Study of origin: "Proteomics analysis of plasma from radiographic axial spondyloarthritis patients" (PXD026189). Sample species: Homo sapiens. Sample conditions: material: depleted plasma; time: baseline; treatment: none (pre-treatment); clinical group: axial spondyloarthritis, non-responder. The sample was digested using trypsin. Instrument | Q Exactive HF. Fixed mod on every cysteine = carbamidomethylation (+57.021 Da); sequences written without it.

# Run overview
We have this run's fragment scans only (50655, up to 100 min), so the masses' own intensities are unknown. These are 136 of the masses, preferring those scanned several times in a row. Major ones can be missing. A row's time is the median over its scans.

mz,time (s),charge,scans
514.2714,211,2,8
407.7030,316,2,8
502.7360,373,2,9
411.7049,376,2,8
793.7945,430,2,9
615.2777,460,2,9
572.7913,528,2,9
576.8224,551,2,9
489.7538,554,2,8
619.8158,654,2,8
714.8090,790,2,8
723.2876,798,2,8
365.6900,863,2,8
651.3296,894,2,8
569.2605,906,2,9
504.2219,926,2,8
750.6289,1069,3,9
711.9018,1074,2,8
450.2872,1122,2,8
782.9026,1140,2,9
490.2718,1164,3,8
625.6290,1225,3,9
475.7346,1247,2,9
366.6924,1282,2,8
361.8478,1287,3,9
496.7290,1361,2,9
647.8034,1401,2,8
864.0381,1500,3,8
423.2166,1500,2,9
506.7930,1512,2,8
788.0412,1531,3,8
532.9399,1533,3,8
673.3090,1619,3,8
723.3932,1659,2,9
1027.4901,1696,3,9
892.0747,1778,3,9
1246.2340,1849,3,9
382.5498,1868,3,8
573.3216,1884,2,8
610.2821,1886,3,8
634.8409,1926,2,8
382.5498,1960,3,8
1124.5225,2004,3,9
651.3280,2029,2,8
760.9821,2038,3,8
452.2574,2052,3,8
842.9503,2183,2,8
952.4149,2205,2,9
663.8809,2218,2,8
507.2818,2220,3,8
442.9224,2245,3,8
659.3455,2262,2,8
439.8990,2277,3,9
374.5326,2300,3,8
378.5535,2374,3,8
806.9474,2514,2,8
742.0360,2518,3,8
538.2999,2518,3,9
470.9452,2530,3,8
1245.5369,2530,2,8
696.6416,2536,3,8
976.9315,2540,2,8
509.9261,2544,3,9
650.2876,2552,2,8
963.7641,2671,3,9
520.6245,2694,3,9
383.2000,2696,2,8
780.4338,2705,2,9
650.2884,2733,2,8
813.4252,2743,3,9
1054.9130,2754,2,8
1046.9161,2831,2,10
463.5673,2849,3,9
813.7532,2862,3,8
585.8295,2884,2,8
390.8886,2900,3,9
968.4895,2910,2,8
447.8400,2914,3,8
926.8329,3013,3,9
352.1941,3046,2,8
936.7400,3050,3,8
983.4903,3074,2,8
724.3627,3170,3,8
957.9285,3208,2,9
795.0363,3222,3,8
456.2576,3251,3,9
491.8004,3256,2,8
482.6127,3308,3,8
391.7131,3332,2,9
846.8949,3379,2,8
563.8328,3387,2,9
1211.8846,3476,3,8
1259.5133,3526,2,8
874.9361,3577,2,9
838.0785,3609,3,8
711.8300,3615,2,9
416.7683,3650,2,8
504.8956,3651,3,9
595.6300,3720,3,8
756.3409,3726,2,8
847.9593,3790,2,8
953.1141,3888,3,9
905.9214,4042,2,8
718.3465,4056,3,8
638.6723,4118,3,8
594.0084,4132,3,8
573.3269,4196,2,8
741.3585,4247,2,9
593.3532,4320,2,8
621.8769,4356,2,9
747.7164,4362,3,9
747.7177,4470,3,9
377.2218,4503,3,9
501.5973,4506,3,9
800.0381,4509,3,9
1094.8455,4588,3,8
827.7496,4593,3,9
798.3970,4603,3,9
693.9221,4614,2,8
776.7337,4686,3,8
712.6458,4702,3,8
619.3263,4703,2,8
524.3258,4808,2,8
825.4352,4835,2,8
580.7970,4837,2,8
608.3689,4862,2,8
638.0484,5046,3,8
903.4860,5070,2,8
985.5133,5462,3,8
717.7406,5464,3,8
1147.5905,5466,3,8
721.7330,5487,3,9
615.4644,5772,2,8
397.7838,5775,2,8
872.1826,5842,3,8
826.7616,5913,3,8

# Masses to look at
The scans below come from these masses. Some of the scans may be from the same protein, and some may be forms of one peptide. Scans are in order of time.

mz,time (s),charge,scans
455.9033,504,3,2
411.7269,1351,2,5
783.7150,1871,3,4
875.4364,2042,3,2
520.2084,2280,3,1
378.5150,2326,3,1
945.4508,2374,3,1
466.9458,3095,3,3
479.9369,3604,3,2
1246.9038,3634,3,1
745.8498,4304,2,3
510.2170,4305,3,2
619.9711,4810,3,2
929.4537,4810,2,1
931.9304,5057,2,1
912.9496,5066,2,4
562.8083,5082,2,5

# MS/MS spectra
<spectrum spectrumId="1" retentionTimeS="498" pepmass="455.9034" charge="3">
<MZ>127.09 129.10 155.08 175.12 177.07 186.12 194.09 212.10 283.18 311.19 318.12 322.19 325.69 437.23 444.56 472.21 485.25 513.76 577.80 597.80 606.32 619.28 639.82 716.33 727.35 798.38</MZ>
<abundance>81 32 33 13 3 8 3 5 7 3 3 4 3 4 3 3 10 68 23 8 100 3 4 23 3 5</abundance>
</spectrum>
Hits:
1. GPGKGPRPFHCR, 99%
Fragment ions:
127.09 → a2+
155.08 → b2+
175.12 → y1+
186.12 → int GK
194.09 → b3-H2O+
212.10 → b3+
283.18 → int PGK
311.19 → int GPR
318.12 → y2-NH3+
322.19 → b4-H2O+
325.69 → b7++
472.21 → y3+
485.25 → y7++
513.76 → y8++
577.80 → y9++
597.80 → y10-NH3++
606.32 → y10++
619.28 → y4+
716.33 → y5+

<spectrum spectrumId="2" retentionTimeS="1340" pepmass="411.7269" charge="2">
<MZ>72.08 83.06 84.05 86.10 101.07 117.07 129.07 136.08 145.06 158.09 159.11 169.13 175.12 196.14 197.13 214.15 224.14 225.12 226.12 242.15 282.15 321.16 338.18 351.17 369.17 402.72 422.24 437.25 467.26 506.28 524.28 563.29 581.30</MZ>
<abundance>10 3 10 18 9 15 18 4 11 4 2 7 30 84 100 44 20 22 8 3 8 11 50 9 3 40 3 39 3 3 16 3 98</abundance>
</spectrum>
Hits:
1. QIGSVYR, 99%
Fragment ions:
72.08 → Imm-V
84.05 → Imm-Q-NH3
86.10 → Imm-L/I
101.07 → a1+
117.07 → int GS-CO
136.08 → Imm-Y
145.06 → int GS
158.09 → y1-NH3+
175.12 → y1+
214.15 → a2+
224.14 → b2-H2O+
225.12 → b2-NH3+
242.15 → b2+
282.15 → b3-NH3+
321.16 → y2-NH3+
338.18 → y2+
369.17 → b4-NH3+
402.72 → parent-H2O++
437.25 → y3+
467.26 → b5-H2O+
506.28 → y4-H2O+
524.28 → y4+
563.29 → y5-H2O+
581.30 → y5+

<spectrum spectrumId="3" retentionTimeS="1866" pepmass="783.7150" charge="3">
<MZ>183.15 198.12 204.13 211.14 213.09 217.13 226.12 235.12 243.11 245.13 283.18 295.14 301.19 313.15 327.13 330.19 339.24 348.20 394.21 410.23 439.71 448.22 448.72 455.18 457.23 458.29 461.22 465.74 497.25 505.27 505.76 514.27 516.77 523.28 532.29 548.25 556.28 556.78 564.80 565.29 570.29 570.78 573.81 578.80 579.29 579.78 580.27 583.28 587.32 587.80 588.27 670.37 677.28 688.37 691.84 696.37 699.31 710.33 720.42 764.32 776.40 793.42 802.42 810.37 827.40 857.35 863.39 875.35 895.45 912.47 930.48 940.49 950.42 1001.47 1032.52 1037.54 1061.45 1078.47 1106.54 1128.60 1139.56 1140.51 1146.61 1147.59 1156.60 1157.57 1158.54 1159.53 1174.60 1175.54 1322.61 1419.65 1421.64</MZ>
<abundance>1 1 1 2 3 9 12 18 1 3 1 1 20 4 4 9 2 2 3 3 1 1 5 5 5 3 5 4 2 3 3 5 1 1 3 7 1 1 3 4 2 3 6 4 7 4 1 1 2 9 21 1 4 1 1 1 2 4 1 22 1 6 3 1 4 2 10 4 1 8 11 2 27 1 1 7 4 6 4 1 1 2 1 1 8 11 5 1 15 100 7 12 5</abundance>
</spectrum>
Hits:
1. HPLKPDNQPFPQSVSESCPGK, 99%
Fragment ions:
183.15 → int PL-CO
198.12 → int QP-CO
204.13 → y2+
211.14 → int PL
213.09 → int PD
217.13 → int PF-CO
226.12 → int QP
235.12 → b2+
243.11 → int NQ
245.13 → int PF
283.18 → y3-H2O+
295.14 → int PQS-H2O
301.19 → y3+
313.15 → int PQS
327.13 → int PDN
330.19 → b3-H2O+
339.24 → int PLK
348.20 → b3+
457.23 → b8-NH3++
458.29 → b4-H2O+
461.22 → y4+
465.74 → b8++
505.27 → b9-H2O++
505.76 → b9-NH3++
514.27 → b9++
548.25 → y5+
578.80 → b10-H2O++
579.29 → b10-NH3++
587.80 → b10++
588.27 → y11++
670.37 → b6-H2O+
688.37 → b6+
699.31 → int PDNQPF
710.33 → y13++
764.32 → y7+
793.42 → b14++
802.42 → b7+
863.39 → y8+
912.47 → b8-H2O+
930.48 → b8+
950.42 → y9+
1001.47 → y18++
1061.45 → y10-NH3+
1078.47 → y10+
1106.54 → y20++
1146.61 → a10+
1156.60 → b10-H2O+
1157.57 → b10-NH3+
1174.60 → b10+
1175.54 → y11+
1322.61 → y12+
1419.65 → y13+

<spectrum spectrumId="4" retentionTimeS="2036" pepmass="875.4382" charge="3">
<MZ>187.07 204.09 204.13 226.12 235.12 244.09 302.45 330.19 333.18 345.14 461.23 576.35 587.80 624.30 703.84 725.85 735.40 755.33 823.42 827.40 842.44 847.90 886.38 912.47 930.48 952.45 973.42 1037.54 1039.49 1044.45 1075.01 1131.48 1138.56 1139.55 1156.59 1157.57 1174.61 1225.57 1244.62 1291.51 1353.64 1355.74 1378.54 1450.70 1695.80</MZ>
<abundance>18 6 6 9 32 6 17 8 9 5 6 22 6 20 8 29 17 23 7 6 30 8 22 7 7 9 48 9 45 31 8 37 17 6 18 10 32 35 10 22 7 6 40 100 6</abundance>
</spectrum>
Against scan 3, this peptide measures about 275.17 Da heavier. Recurring here: that scan's b2+, b8+, b10+ and b10++. Moved by the same mass: that scan's y3+ to 576.35 (y5+ here), y5+ to 823.42 (y7+ here), y7+ to 1039.49 (y9+ here), y8+ to 1138.56 (y10+ here), y9+ to 1225.57 (y11+ here).
Hits:
1. HPLKPDNQPFPQSVSESCPGKFK, 99%
Fragment ions:
226.12 → int QP
235.12 → b2+
330.19 → b3-H2O+
576.35 → y5+
587.80 → b10++
725.85 → y13++
823.42 → y7+
847.90 → y15++
912.47 → b8-H2O+
930.48 → b8+
952.45 → y8+
1039.49 → y9+
1075.01 → y19++
1138.56 → y10+
1156.59 → b10-H2O+
1157.57 → b10-NH3+
1174.61 → b10+
1225.57 → y11+
1353.64 → y12+
1450.70 → y13+
Another precursor seems to contribute: ADGESCSASMMYQEGK, charge 2, m/z 875.84; its peaks: b2+ 187.07, y2+ 204.13, b3+ 244.09, y3+ 333.18, y4+ 461.23, y5+ 624.30, y7+ 886.38, y9+ 1044.45, y10+ 1131.48, y11+ 1291.51, y12+ 1378.54

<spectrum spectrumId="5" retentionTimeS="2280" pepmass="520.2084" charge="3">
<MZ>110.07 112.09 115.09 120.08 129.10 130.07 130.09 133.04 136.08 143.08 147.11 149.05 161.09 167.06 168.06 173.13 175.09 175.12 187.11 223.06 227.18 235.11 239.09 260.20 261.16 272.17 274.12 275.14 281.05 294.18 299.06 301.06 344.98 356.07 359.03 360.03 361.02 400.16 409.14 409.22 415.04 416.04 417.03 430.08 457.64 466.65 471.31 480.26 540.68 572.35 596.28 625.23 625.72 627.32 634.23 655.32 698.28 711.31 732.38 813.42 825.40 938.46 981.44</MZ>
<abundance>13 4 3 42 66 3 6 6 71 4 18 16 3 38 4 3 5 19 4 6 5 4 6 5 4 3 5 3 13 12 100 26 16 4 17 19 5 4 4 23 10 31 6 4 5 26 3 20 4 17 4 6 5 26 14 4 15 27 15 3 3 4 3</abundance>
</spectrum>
Hits:
1. YKEENDDFASFR with a calcium ion in place of two protons (+37.947 Da) (unlocalised), 90%
Fragment ions:
112.09 → Imm-R-NH3
120.08 → Imm-F
136.08 → Imm-Y
175.12 → y1+
275.14 → b2-NH3+
409.14 → b6++
409.22 → y3+
457.64 → b7-H2O++
466.65 → b7++
480.26 → y4+
625.23 → y10-H2O++
625.72 → y10-NH3++
627.32 → y5+
634.23 → y10++
698.28 → y11++

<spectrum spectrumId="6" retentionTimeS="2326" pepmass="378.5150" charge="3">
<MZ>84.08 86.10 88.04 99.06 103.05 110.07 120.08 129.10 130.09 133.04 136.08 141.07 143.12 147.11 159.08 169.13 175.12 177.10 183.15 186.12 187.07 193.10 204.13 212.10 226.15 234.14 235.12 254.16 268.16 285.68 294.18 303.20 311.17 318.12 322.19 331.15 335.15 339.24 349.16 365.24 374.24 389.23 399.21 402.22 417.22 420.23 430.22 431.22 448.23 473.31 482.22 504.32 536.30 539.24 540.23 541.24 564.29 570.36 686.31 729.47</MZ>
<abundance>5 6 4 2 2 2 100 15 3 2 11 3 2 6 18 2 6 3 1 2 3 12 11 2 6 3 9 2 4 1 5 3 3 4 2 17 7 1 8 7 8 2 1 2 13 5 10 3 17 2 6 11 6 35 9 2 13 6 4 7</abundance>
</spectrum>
Hits:
1. HPNVFGFCR, 99%
Fragment ions:
110.07 → Imm-H
120.08 → Imm-F
133.04 → Imm-C(cam)
175.12 → y1+
212.10 → int PN
235.12 → b2+
311.17 → int PNV
318.12 → y2-NH3+
331.15 → b3-H2O+
335.15 → y2+
349.16 → b3+
420.23 → a4+
430.22 → b4-H2O+
448.23 → b4+
482.22 → y3+
539.24 → y4+
686.31 → y5+
Another precursor seems to contribute: RPYFPVAVGK, charge 3, m/z 378.55; its peaks: y1+ 147.11, y2+ 204.13, b2+ 254.16, y3+ 303.20, y4+ 374.24, b3+ 417.22, y5+ 473.31, b4+ 564.29, y6+ 570.36

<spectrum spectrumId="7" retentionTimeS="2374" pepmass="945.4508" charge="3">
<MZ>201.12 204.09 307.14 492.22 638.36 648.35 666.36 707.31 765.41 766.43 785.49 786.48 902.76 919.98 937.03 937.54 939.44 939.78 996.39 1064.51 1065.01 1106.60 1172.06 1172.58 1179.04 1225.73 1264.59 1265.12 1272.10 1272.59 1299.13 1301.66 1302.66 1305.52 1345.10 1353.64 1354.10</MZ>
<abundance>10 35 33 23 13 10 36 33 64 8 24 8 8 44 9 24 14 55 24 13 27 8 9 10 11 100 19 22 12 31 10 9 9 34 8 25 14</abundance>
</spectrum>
Hits:
1. KYWNDCEPPDSRRPSEIVIGQCK, 90%
Fragment ions:
307.14 → y2+
492.22 → y4+
707.31 → b5+
765.41 → y13++
919.98 → y16++
939.44 → parent-H2O+++
939.78 → parent-NH3+++
996.39 → b7+
1064.51 → y18++
1065.01 → y18++ M+1
1172.06 → b19++
1179.04 → y20++
1264.59 → b21++
1272.10 → y21++
1272.59 → y21++ M+1
1305.52 → b10+
1345.10 → y22-NH3++
1353.64 → y22++

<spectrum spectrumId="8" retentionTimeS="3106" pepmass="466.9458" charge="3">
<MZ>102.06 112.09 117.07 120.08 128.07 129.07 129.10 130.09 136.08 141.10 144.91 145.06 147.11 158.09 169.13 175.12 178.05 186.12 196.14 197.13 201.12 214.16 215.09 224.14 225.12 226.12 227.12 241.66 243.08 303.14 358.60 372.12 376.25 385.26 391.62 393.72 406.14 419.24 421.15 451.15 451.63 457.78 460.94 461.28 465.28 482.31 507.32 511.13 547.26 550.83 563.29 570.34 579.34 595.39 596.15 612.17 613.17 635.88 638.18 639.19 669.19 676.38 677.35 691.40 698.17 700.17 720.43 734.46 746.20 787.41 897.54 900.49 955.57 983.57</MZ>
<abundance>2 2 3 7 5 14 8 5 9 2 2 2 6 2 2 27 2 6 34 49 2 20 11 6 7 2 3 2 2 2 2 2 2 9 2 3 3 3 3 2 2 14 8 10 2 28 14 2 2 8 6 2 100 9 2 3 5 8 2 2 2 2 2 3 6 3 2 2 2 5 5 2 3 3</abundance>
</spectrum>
Hits:
1. QIGSVYRLPPLR, 99%
Fragment ions:
112.09 → Imm-R-NH3
117.07 → int GS-CO
136.08 → Imm-Y
145.06 → int GS
158.09 → y1-NH3+
175.12 → y1+
214.16 → a2+
224.14 → b2-H2O+
225.12 → b2-NH3+
241.66 → y4++
376.25 → y6++
385.26 → y3+
393.72 → b7-H2O++
419.24 → int VYR
457.78 → y7++
460.94 → parent-H2O+++
461.28 → parent-NH3+++
465.28 → y4-NH3+
482.31 → y4+
507.32 → y8++
550.83 → y9++
570.34 → y10-H2O++
579.34 → y10++
595.39 → y5+
635.88 → y11++
734.46 → y6-NH3+
787.41 → b7-NH3+
897.54 → y7-NH3+
900.49 → b8-NH3+

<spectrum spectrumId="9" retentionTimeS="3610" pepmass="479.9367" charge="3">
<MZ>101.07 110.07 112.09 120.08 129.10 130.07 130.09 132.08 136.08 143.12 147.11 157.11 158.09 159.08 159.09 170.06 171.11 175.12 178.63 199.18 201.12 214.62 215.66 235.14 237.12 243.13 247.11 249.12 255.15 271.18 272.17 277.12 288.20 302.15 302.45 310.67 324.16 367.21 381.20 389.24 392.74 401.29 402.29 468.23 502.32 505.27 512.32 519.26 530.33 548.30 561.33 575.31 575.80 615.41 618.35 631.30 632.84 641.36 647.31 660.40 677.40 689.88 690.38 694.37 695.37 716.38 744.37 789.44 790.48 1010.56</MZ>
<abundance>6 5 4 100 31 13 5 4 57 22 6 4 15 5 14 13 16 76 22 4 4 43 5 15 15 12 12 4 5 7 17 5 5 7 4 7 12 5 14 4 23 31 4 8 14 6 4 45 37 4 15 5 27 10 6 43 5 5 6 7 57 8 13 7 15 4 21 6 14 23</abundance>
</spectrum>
Hits:
1. RRDGYLFQ[Deamidated]LLR, 99%
Fragment ions:
112.09 → Imm-R-NH3
120.08 → Imm-F
136.08 → Imm-Y
157.11 → b2++
158.09 → y1-NH3+
175.12 → y1+
214.62 → b3++
243.13 → b4++
249.12 → int FQ[Deamidated]-CO
271.18 → y2-NH3+
277.12 → int FQ[Deamidated]
288.20 → y2+
381.20 → b6++
401.29 → y3+
468.23 → b4-NH3+
512.32 → y4-H2O+
519.26 → b8++
530.33 → y4+
575.80 → b9++
631.30 → b5-NH3+
632.84 → y10-NH3++
641.36 → y10++
677.40 → y5+
744.37 → b6-NH3+
790.48 → y6+
1010.56 → y8+

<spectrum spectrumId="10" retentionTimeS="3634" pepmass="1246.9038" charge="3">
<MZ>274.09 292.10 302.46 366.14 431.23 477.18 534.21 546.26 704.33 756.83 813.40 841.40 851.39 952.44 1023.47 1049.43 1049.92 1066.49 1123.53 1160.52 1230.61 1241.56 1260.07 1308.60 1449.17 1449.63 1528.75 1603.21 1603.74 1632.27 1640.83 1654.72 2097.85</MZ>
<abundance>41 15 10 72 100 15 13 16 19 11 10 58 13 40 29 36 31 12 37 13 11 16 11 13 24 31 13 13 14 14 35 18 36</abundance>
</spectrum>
Hits:
1. DHSHGPPLPQGPPPLLPMSCSSCQHATFGTN[Deamidated]GAQR via the M+1 peak, 85%
Fragment ions:
431.23 → y4+
477.18 → b4+
534.21 → b5+
546.26 → y5+
704.33 → y7+
813.40 → a8+
841.40 → b8+
851.39 → y8+
952.44 → y9+
1023.47 → y10+
1049.43 → y19++
1066.49 → b10+
1123.53 → b11+
1160.52 → y11+
1449.17 → y27++
1640.83 → b16+
2097.85 → y19+

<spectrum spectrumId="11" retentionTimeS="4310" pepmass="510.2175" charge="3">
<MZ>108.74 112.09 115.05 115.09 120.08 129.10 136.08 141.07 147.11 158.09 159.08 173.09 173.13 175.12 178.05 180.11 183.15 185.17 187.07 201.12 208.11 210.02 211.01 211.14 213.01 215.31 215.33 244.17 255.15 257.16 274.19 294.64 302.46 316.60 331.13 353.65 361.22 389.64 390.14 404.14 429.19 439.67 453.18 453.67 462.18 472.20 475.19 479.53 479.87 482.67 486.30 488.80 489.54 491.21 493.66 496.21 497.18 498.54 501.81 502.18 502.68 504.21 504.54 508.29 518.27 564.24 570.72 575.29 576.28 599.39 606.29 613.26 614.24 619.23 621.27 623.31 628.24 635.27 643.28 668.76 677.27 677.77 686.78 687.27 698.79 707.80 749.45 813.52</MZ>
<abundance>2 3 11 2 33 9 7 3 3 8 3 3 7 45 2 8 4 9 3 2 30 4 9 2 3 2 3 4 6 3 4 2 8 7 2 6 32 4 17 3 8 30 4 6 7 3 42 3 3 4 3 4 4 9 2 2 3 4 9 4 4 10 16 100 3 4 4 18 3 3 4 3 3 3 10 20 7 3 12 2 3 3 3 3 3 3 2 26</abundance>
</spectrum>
Hits:
1. GGEGTGYFVDFSVR, carrying a calcium ion in place of two protons (+37.947 Da) at an undetermined site, 90%
Fragment ions:
112.09 → Imm-R-NH3
115.05 → b2+
120.08 → Imm-F
136.08 → Imm-Y
158.09 → y1-NH3+
175.12 → y1+
257.16 → y2-NH3+
274.19 → y2+
331.13 → y5++
361.22 → y3+
429.19 → y11+++
472.20 → y12+++
491.21 → y13+++
504.21 → parent-H2O+++
504.54 → parent-NH3+++
508.29 → y4+
564.24 → y9++
643.28 → y11++
698.79 → y12-H2O++
707.80 → y12++

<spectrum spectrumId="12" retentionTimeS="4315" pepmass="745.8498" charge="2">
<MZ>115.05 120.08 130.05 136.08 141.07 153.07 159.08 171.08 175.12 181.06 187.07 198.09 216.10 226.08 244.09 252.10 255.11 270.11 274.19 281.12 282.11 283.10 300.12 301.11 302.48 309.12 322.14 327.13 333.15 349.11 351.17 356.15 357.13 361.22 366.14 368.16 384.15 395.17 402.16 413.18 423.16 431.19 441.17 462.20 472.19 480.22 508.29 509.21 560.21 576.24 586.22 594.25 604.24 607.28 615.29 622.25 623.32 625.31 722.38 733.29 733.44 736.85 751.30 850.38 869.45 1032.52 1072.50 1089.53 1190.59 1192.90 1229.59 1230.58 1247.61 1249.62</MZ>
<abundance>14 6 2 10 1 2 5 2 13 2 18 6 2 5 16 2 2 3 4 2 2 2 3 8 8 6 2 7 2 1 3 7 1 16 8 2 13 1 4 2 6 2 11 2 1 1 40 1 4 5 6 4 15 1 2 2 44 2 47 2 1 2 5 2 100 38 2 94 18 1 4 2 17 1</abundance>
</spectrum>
Relative to scan 11, this peptide measures about 37.95 Da lighter. The peaks in common include that scan's b2+, y1+, y2+, y3+ and y4+.
Hits:
1. GGEGTGYFVDFSVR, 99%
Fragment ions:
115.05 → b2+
120.08 → Imm-F
136.08 → Imm-Y
141.07 → int GT-H2O
159.08 → int GT
175.12 → y1+
187.07 → int GE
216.10 → a3+
226.08 → b3-H2O+
244.09 → b3+
274.19 → y2+
283.10 → b4-H2O+
301.11 → b4+
322.14 → int TGY
361.22 → y3+
368.16 → int GYF
384.15 → b5-H2O+
402.16 → b5+
441.17 → b6-H2O+
508.29 → y4+
604.24 → b7-H2O+
615.29 → y11-H2O++
622.25 → b7+
623.32 → y5+
722.38 → y6+
736.85 → parent-H2O++
751.30 → b8-H2O+
850.38 → b9-H2O+
869.45 → y7+
1032.52 → y8+
1072.50 → y9-NH3+
1089.53 → y9+
1190.59 → y10+
1229.59 → y11-H2O+
1230.58 → y11-NH3+
1247.61 → y11+

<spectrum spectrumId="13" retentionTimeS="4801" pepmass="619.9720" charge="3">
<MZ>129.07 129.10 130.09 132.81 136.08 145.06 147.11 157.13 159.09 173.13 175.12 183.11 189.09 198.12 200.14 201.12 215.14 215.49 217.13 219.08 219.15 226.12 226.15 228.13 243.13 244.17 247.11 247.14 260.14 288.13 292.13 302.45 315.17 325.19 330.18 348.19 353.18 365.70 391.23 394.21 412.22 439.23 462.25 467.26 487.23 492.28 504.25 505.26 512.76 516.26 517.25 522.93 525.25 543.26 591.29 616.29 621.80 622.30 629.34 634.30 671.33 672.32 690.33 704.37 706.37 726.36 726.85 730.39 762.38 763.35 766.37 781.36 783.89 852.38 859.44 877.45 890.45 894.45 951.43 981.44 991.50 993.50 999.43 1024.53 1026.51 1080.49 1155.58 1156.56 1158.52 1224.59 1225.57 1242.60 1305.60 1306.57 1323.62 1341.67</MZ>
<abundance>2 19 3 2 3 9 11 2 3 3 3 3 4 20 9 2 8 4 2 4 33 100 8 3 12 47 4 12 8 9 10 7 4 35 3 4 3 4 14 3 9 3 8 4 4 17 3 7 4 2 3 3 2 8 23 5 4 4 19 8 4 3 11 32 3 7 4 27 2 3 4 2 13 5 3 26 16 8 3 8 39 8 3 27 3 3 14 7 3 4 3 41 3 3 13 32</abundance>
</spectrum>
Hits:
1. SGFPQVSMFFTHTFPK, 99%
Fragment ions:
129.10 → y1-H2O+
130.09 → y1-NH3+
145.06 → b2+
147.11 → y1+
226.15 → y2-H2O+
244.17 → y2+
292.13 → b3+
315.17 → y5++
325.19 → int PQV
365.70 → y6++
391.23 → y3+
412.22 → int PQVS
439.23 → y7++
492.28 → y4+
504.25 → y8-NH3++
512.76 → y8++
522.93 → y13+++
543.26 → int PQVSM
621.80 → y10++
629.34 → y5+
671.33 → y11++
690.33 → int PQVSMF
726.36 → y12-H2O++
726.85 → y12-NH3++
730.39 → y6+
783.89 → y13++
859.44 → y7-H2O+
877.45 → y7+
981.44 → b9+
1024.53 → y8+
1155.58 → y9+
1224.59 → y10-H2O+
1225.57 → y10-NH3+
1242.60 → y10+
1341.67 → y11+
Another precursor seems to contribute: FVTWIEGVMR, charge 2, m/z 619.32; its peaks: y1+ 175.12, b2+ 247.14, b3+ 348.19, y4+ 462.25, y5+ 591.29, y6+ 704.37, y7+ 890.45, y8+ 991.50

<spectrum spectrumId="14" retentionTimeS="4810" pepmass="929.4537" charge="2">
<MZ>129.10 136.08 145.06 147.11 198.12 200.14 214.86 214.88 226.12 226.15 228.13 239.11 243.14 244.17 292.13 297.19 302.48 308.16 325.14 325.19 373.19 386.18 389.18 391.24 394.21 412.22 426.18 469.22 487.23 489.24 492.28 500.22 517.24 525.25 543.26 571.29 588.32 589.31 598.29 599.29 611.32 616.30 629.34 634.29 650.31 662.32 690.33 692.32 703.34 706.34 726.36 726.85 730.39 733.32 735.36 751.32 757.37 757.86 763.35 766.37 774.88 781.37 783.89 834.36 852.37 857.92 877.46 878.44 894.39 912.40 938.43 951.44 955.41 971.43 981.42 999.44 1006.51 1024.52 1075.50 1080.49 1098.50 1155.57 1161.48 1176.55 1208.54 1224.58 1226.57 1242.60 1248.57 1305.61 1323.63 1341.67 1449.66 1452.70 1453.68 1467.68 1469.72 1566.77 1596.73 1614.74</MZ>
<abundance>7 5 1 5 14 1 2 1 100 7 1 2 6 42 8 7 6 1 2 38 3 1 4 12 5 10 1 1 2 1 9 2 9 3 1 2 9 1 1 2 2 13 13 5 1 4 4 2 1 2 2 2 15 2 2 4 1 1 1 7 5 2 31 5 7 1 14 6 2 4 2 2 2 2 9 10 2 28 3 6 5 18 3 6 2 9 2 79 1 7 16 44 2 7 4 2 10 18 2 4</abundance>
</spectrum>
The same neutral mass as scan 13, in a different charge state and at about the same time. Shared peaks include that scan's y5+, y6+, y7+, y8+, y9+, y10+, y11+ and y13++.
Hits:
1. SGFPQVSMFFTHTFPK, 99%
Fragment ions:
129.10 → y1-H2O+
145.06 → b2+
147.11 → y1+
198.12 → int PQ-CO
200.14 → int QV-CO
226.12 → int PQ
226.15 → y2-H2O+
228.13 → int QV
239.11 → int TH
244.17 → y2+
292.13 → b3+
325.19 → int PQV
373.19 → int FPQ
386.18 → int FTH
389.18 → b4+
391.24 → y3+
412.22 → int PQVS
487.23 → int FTHT
489.24 → a5+
492.28 → y4+
500.22 → b5-NH3+
517.24 → b5+
588.32 → a6+
598.29 → b6-H2O+
599.29 → b6-NH3+
611.32 → y5-H2O+
616.30 → b6+
629.34 → y5+
662.32 → y11-H2O++
690.33 → int PQVSMF
703.34 → b7+
726.36 → y12-H2O++
726.85 → y12-NH3++
730.39 → y6+
735.36 → y12++
774.88 → y13-H2O++
783.89 → y13++
877.46 → y7+
1006.51 → y8-H2O+
1024.52 → y8+
1155.57 → y9+
1224.58 → y10-H2O+
1242.60 → y10+
1341.67 → y11+
1449.66 → b13-H2O+
1452.70 → y12-NH3+
1467.68 → b13+
1469.72 → y12+
1566.77 → y13+
1596.73 → b14-H2O+
1614.74 → b14+

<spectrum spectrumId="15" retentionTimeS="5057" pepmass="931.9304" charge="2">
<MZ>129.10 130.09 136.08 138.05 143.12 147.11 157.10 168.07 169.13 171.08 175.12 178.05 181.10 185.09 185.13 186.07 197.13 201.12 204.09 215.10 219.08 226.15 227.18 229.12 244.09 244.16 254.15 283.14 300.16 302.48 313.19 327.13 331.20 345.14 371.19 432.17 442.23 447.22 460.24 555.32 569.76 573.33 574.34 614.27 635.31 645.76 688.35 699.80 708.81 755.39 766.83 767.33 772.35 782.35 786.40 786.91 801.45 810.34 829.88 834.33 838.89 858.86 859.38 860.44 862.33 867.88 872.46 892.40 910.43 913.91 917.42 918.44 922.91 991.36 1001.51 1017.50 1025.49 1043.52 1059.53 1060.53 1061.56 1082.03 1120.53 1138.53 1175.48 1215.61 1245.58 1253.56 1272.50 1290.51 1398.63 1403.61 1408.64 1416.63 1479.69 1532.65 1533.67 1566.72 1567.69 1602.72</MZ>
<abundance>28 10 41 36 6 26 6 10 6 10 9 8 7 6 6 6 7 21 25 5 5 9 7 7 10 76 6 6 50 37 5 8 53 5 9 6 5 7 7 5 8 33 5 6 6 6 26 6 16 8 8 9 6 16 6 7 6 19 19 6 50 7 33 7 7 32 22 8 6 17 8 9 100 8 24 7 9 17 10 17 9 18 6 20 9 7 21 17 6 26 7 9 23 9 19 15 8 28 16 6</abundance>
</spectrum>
Hits: unassigned

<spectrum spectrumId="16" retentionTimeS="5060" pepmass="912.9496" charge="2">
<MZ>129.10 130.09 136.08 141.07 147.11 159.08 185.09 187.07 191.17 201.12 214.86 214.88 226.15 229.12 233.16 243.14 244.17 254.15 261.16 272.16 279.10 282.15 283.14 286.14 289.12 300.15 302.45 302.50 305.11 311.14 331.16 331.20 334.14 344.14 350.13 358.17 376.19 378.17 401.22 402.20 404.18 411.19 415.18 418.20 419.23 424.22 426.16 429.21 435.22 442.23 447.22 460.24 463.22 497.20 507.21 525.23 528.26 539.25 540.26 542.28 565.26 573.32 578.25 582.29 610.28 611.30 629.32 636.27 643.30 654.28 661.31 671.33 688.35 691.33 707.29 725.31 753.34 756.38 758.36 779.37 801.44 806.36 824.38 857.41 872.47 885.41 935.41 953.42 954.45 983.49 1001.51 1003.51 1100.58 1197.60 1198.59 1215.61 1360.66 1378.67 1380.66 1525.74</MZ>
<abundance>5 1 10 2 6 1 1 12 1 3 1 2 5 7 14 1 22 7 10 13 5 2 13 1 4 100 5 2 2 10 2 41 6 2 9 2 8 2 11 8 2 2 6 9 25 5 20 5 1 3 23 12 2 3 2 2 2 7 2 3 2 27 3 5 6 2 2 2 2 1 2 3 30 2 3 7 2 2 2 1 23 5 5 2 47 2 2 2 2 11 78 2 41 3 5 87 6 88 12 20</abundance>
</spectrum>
Hits:
1. ADLFYDVEALDLESPK, 99%
Fragment ions:
129.10 → y1-H2O+
130.09 → y1-NH3+
136.08 → Imm-Y
147.11 → y1+
159.08 → a2+
187.07 → b2+
201.12 → int DL-CO
226.15 → y2-H2O+
229.12 → int DL
233.16 → int LF-CO
243.14 → int LE
244.17 → y2+
261.16 → int LF
272.16 → a3+
279.10 → int YD
282.15 → b3-H2O+
283.14 → int FY-CO
300.15 → b3+
311.14 → int FY
331.20 → y3+
344.14 → int DVE
376.19 → int DLF
378.17 → int YDV
415.18 → int DVEA
419.23 → a4+
424.22 → int LFY
426.16 → int FYD
429.21 → b4-H2O+
442.23 → y4-H2O+
447.22 → b4+
460.24 → y4+
507.21 → int YDVE
525.23 → int FYDV
539.25 → int DLFY
542.28 → y10-NH3++
573.32 → y5+
582.29 → a5+
610.28 → b5+
671.33 → y6-NH3+
688.35 → y6+
707.29 → b6-H2O+
725.31 → b6+
801.44 → y7+
806.36 → b7-H2O+
824.38 → b7+
872.47 → y8+
935.41 → b8-H2O+
953.42 → b8+
983.49 → y9-H2O+
1001.51 → y9+
1100.58 → y10+
1197.60 → y11-H2O+
1198.59 → y11-NH3+
1215.61 → y11+
1360.66 → y12-H2O+
1378.67 → y12+
1525.74 → y13+

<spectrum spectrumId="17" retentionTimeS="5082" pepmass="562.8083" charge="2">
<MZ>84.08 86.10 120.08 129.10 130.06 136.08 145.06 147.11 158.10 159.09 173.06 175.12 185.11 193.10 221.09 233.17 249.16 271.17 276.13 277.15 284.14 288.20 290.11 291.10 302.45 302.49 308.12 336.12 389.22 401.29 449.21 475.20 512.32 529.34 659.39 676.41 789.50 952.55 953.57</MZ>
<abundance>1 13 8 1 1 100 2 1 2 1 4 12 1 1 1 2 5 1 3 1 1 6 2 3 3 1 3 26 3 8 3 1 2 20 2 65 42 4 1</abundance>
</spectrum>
Relative to scan 9, this peptide measures about 313.19 Da lighter. Recurring here: scan 9's y1+, y2+ and y3+.
Hits:
1. DGYLFQLLR, 99%
Fragment ions:
86.10 → Imm-L/I
120.08 → Imm-F
136.08 → Imm-Y
145.06 → a2+
173.06 → b2+
175.12 → y1+
193.10 → int GY-CO
221.09 → int GY
249.16 → int YL-CO
271.17 → y2-NH3+
276.13 → int FQ
277.15 → int YL
288.20 → y2+
308.12 → a3+
336.12 → b3+
389.22 → int LFQ
401.29 → y3+
449.21 → b4+
512.32 → y4-NH3+
529.34 → y4+
659.39 → y5-NH3+
676.41 → y5+
789.50 → y6+
952.55 → y7+

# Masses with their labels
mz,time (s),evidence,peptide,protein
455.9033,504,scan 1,GPGKGPRPFHCR,HRG
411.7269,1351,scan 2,QIGSVYR,HRG
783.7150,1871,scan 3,HPLKPDNQPFPQSVSESCPGK,HRG
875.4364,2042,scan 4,HPLKPDNQPFPQSVSESCPGKFK,HRG
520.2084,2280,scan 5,"YKEENDDFASFR and a calcium ion in place of two protons (+37.947 Da), position not fixed by the fragments",HRG
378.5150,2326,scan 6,HPNVFGFCR,HRG
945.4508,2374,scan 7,KYWNDCEPPDSRRPSEIVIGQCK,HRG
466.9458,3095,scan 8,QIGSVYRLPPLR,HRG
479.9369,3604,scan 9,RRDGYLFQ[Deamidated]LLR,HRG
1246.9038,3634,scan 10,DHSHGPPLPQGPPPLLPMSCSSCQHATFGTN[Deamidated]GAQR via the M+1 peak,HRG
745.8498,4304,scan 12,GGEGTGYFVDFSVR,HRG
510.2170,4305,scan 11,GGEGTGYFVDFSVR with a calcium ion in place of two protons (+37.947 Da); the site is not settled,HRG
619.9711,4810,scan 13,SGFPQVSMFFTHTFPK,HRG
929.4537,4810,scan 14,SGFPQVSMFFTHTFPK,HRG
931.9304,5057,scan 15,unknown,-
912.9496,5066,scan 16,ADLFYDVEALDLESPK,HRG
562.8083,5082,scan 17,DGYLFQLLR,HRG

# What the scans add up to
- Scans 1, 2, 3, 4, 5, 6, 7, 8, 9, 10, 11, 12, 13, 14, 16 and 17: 14 peptides of Histidine-rich glycoprotein (HRG, P04196). These scans cover residues 42-52, 84-106, 165-176, 188-201, 211-235, 305-339, 442-465 and 487-525 of its 525 residues.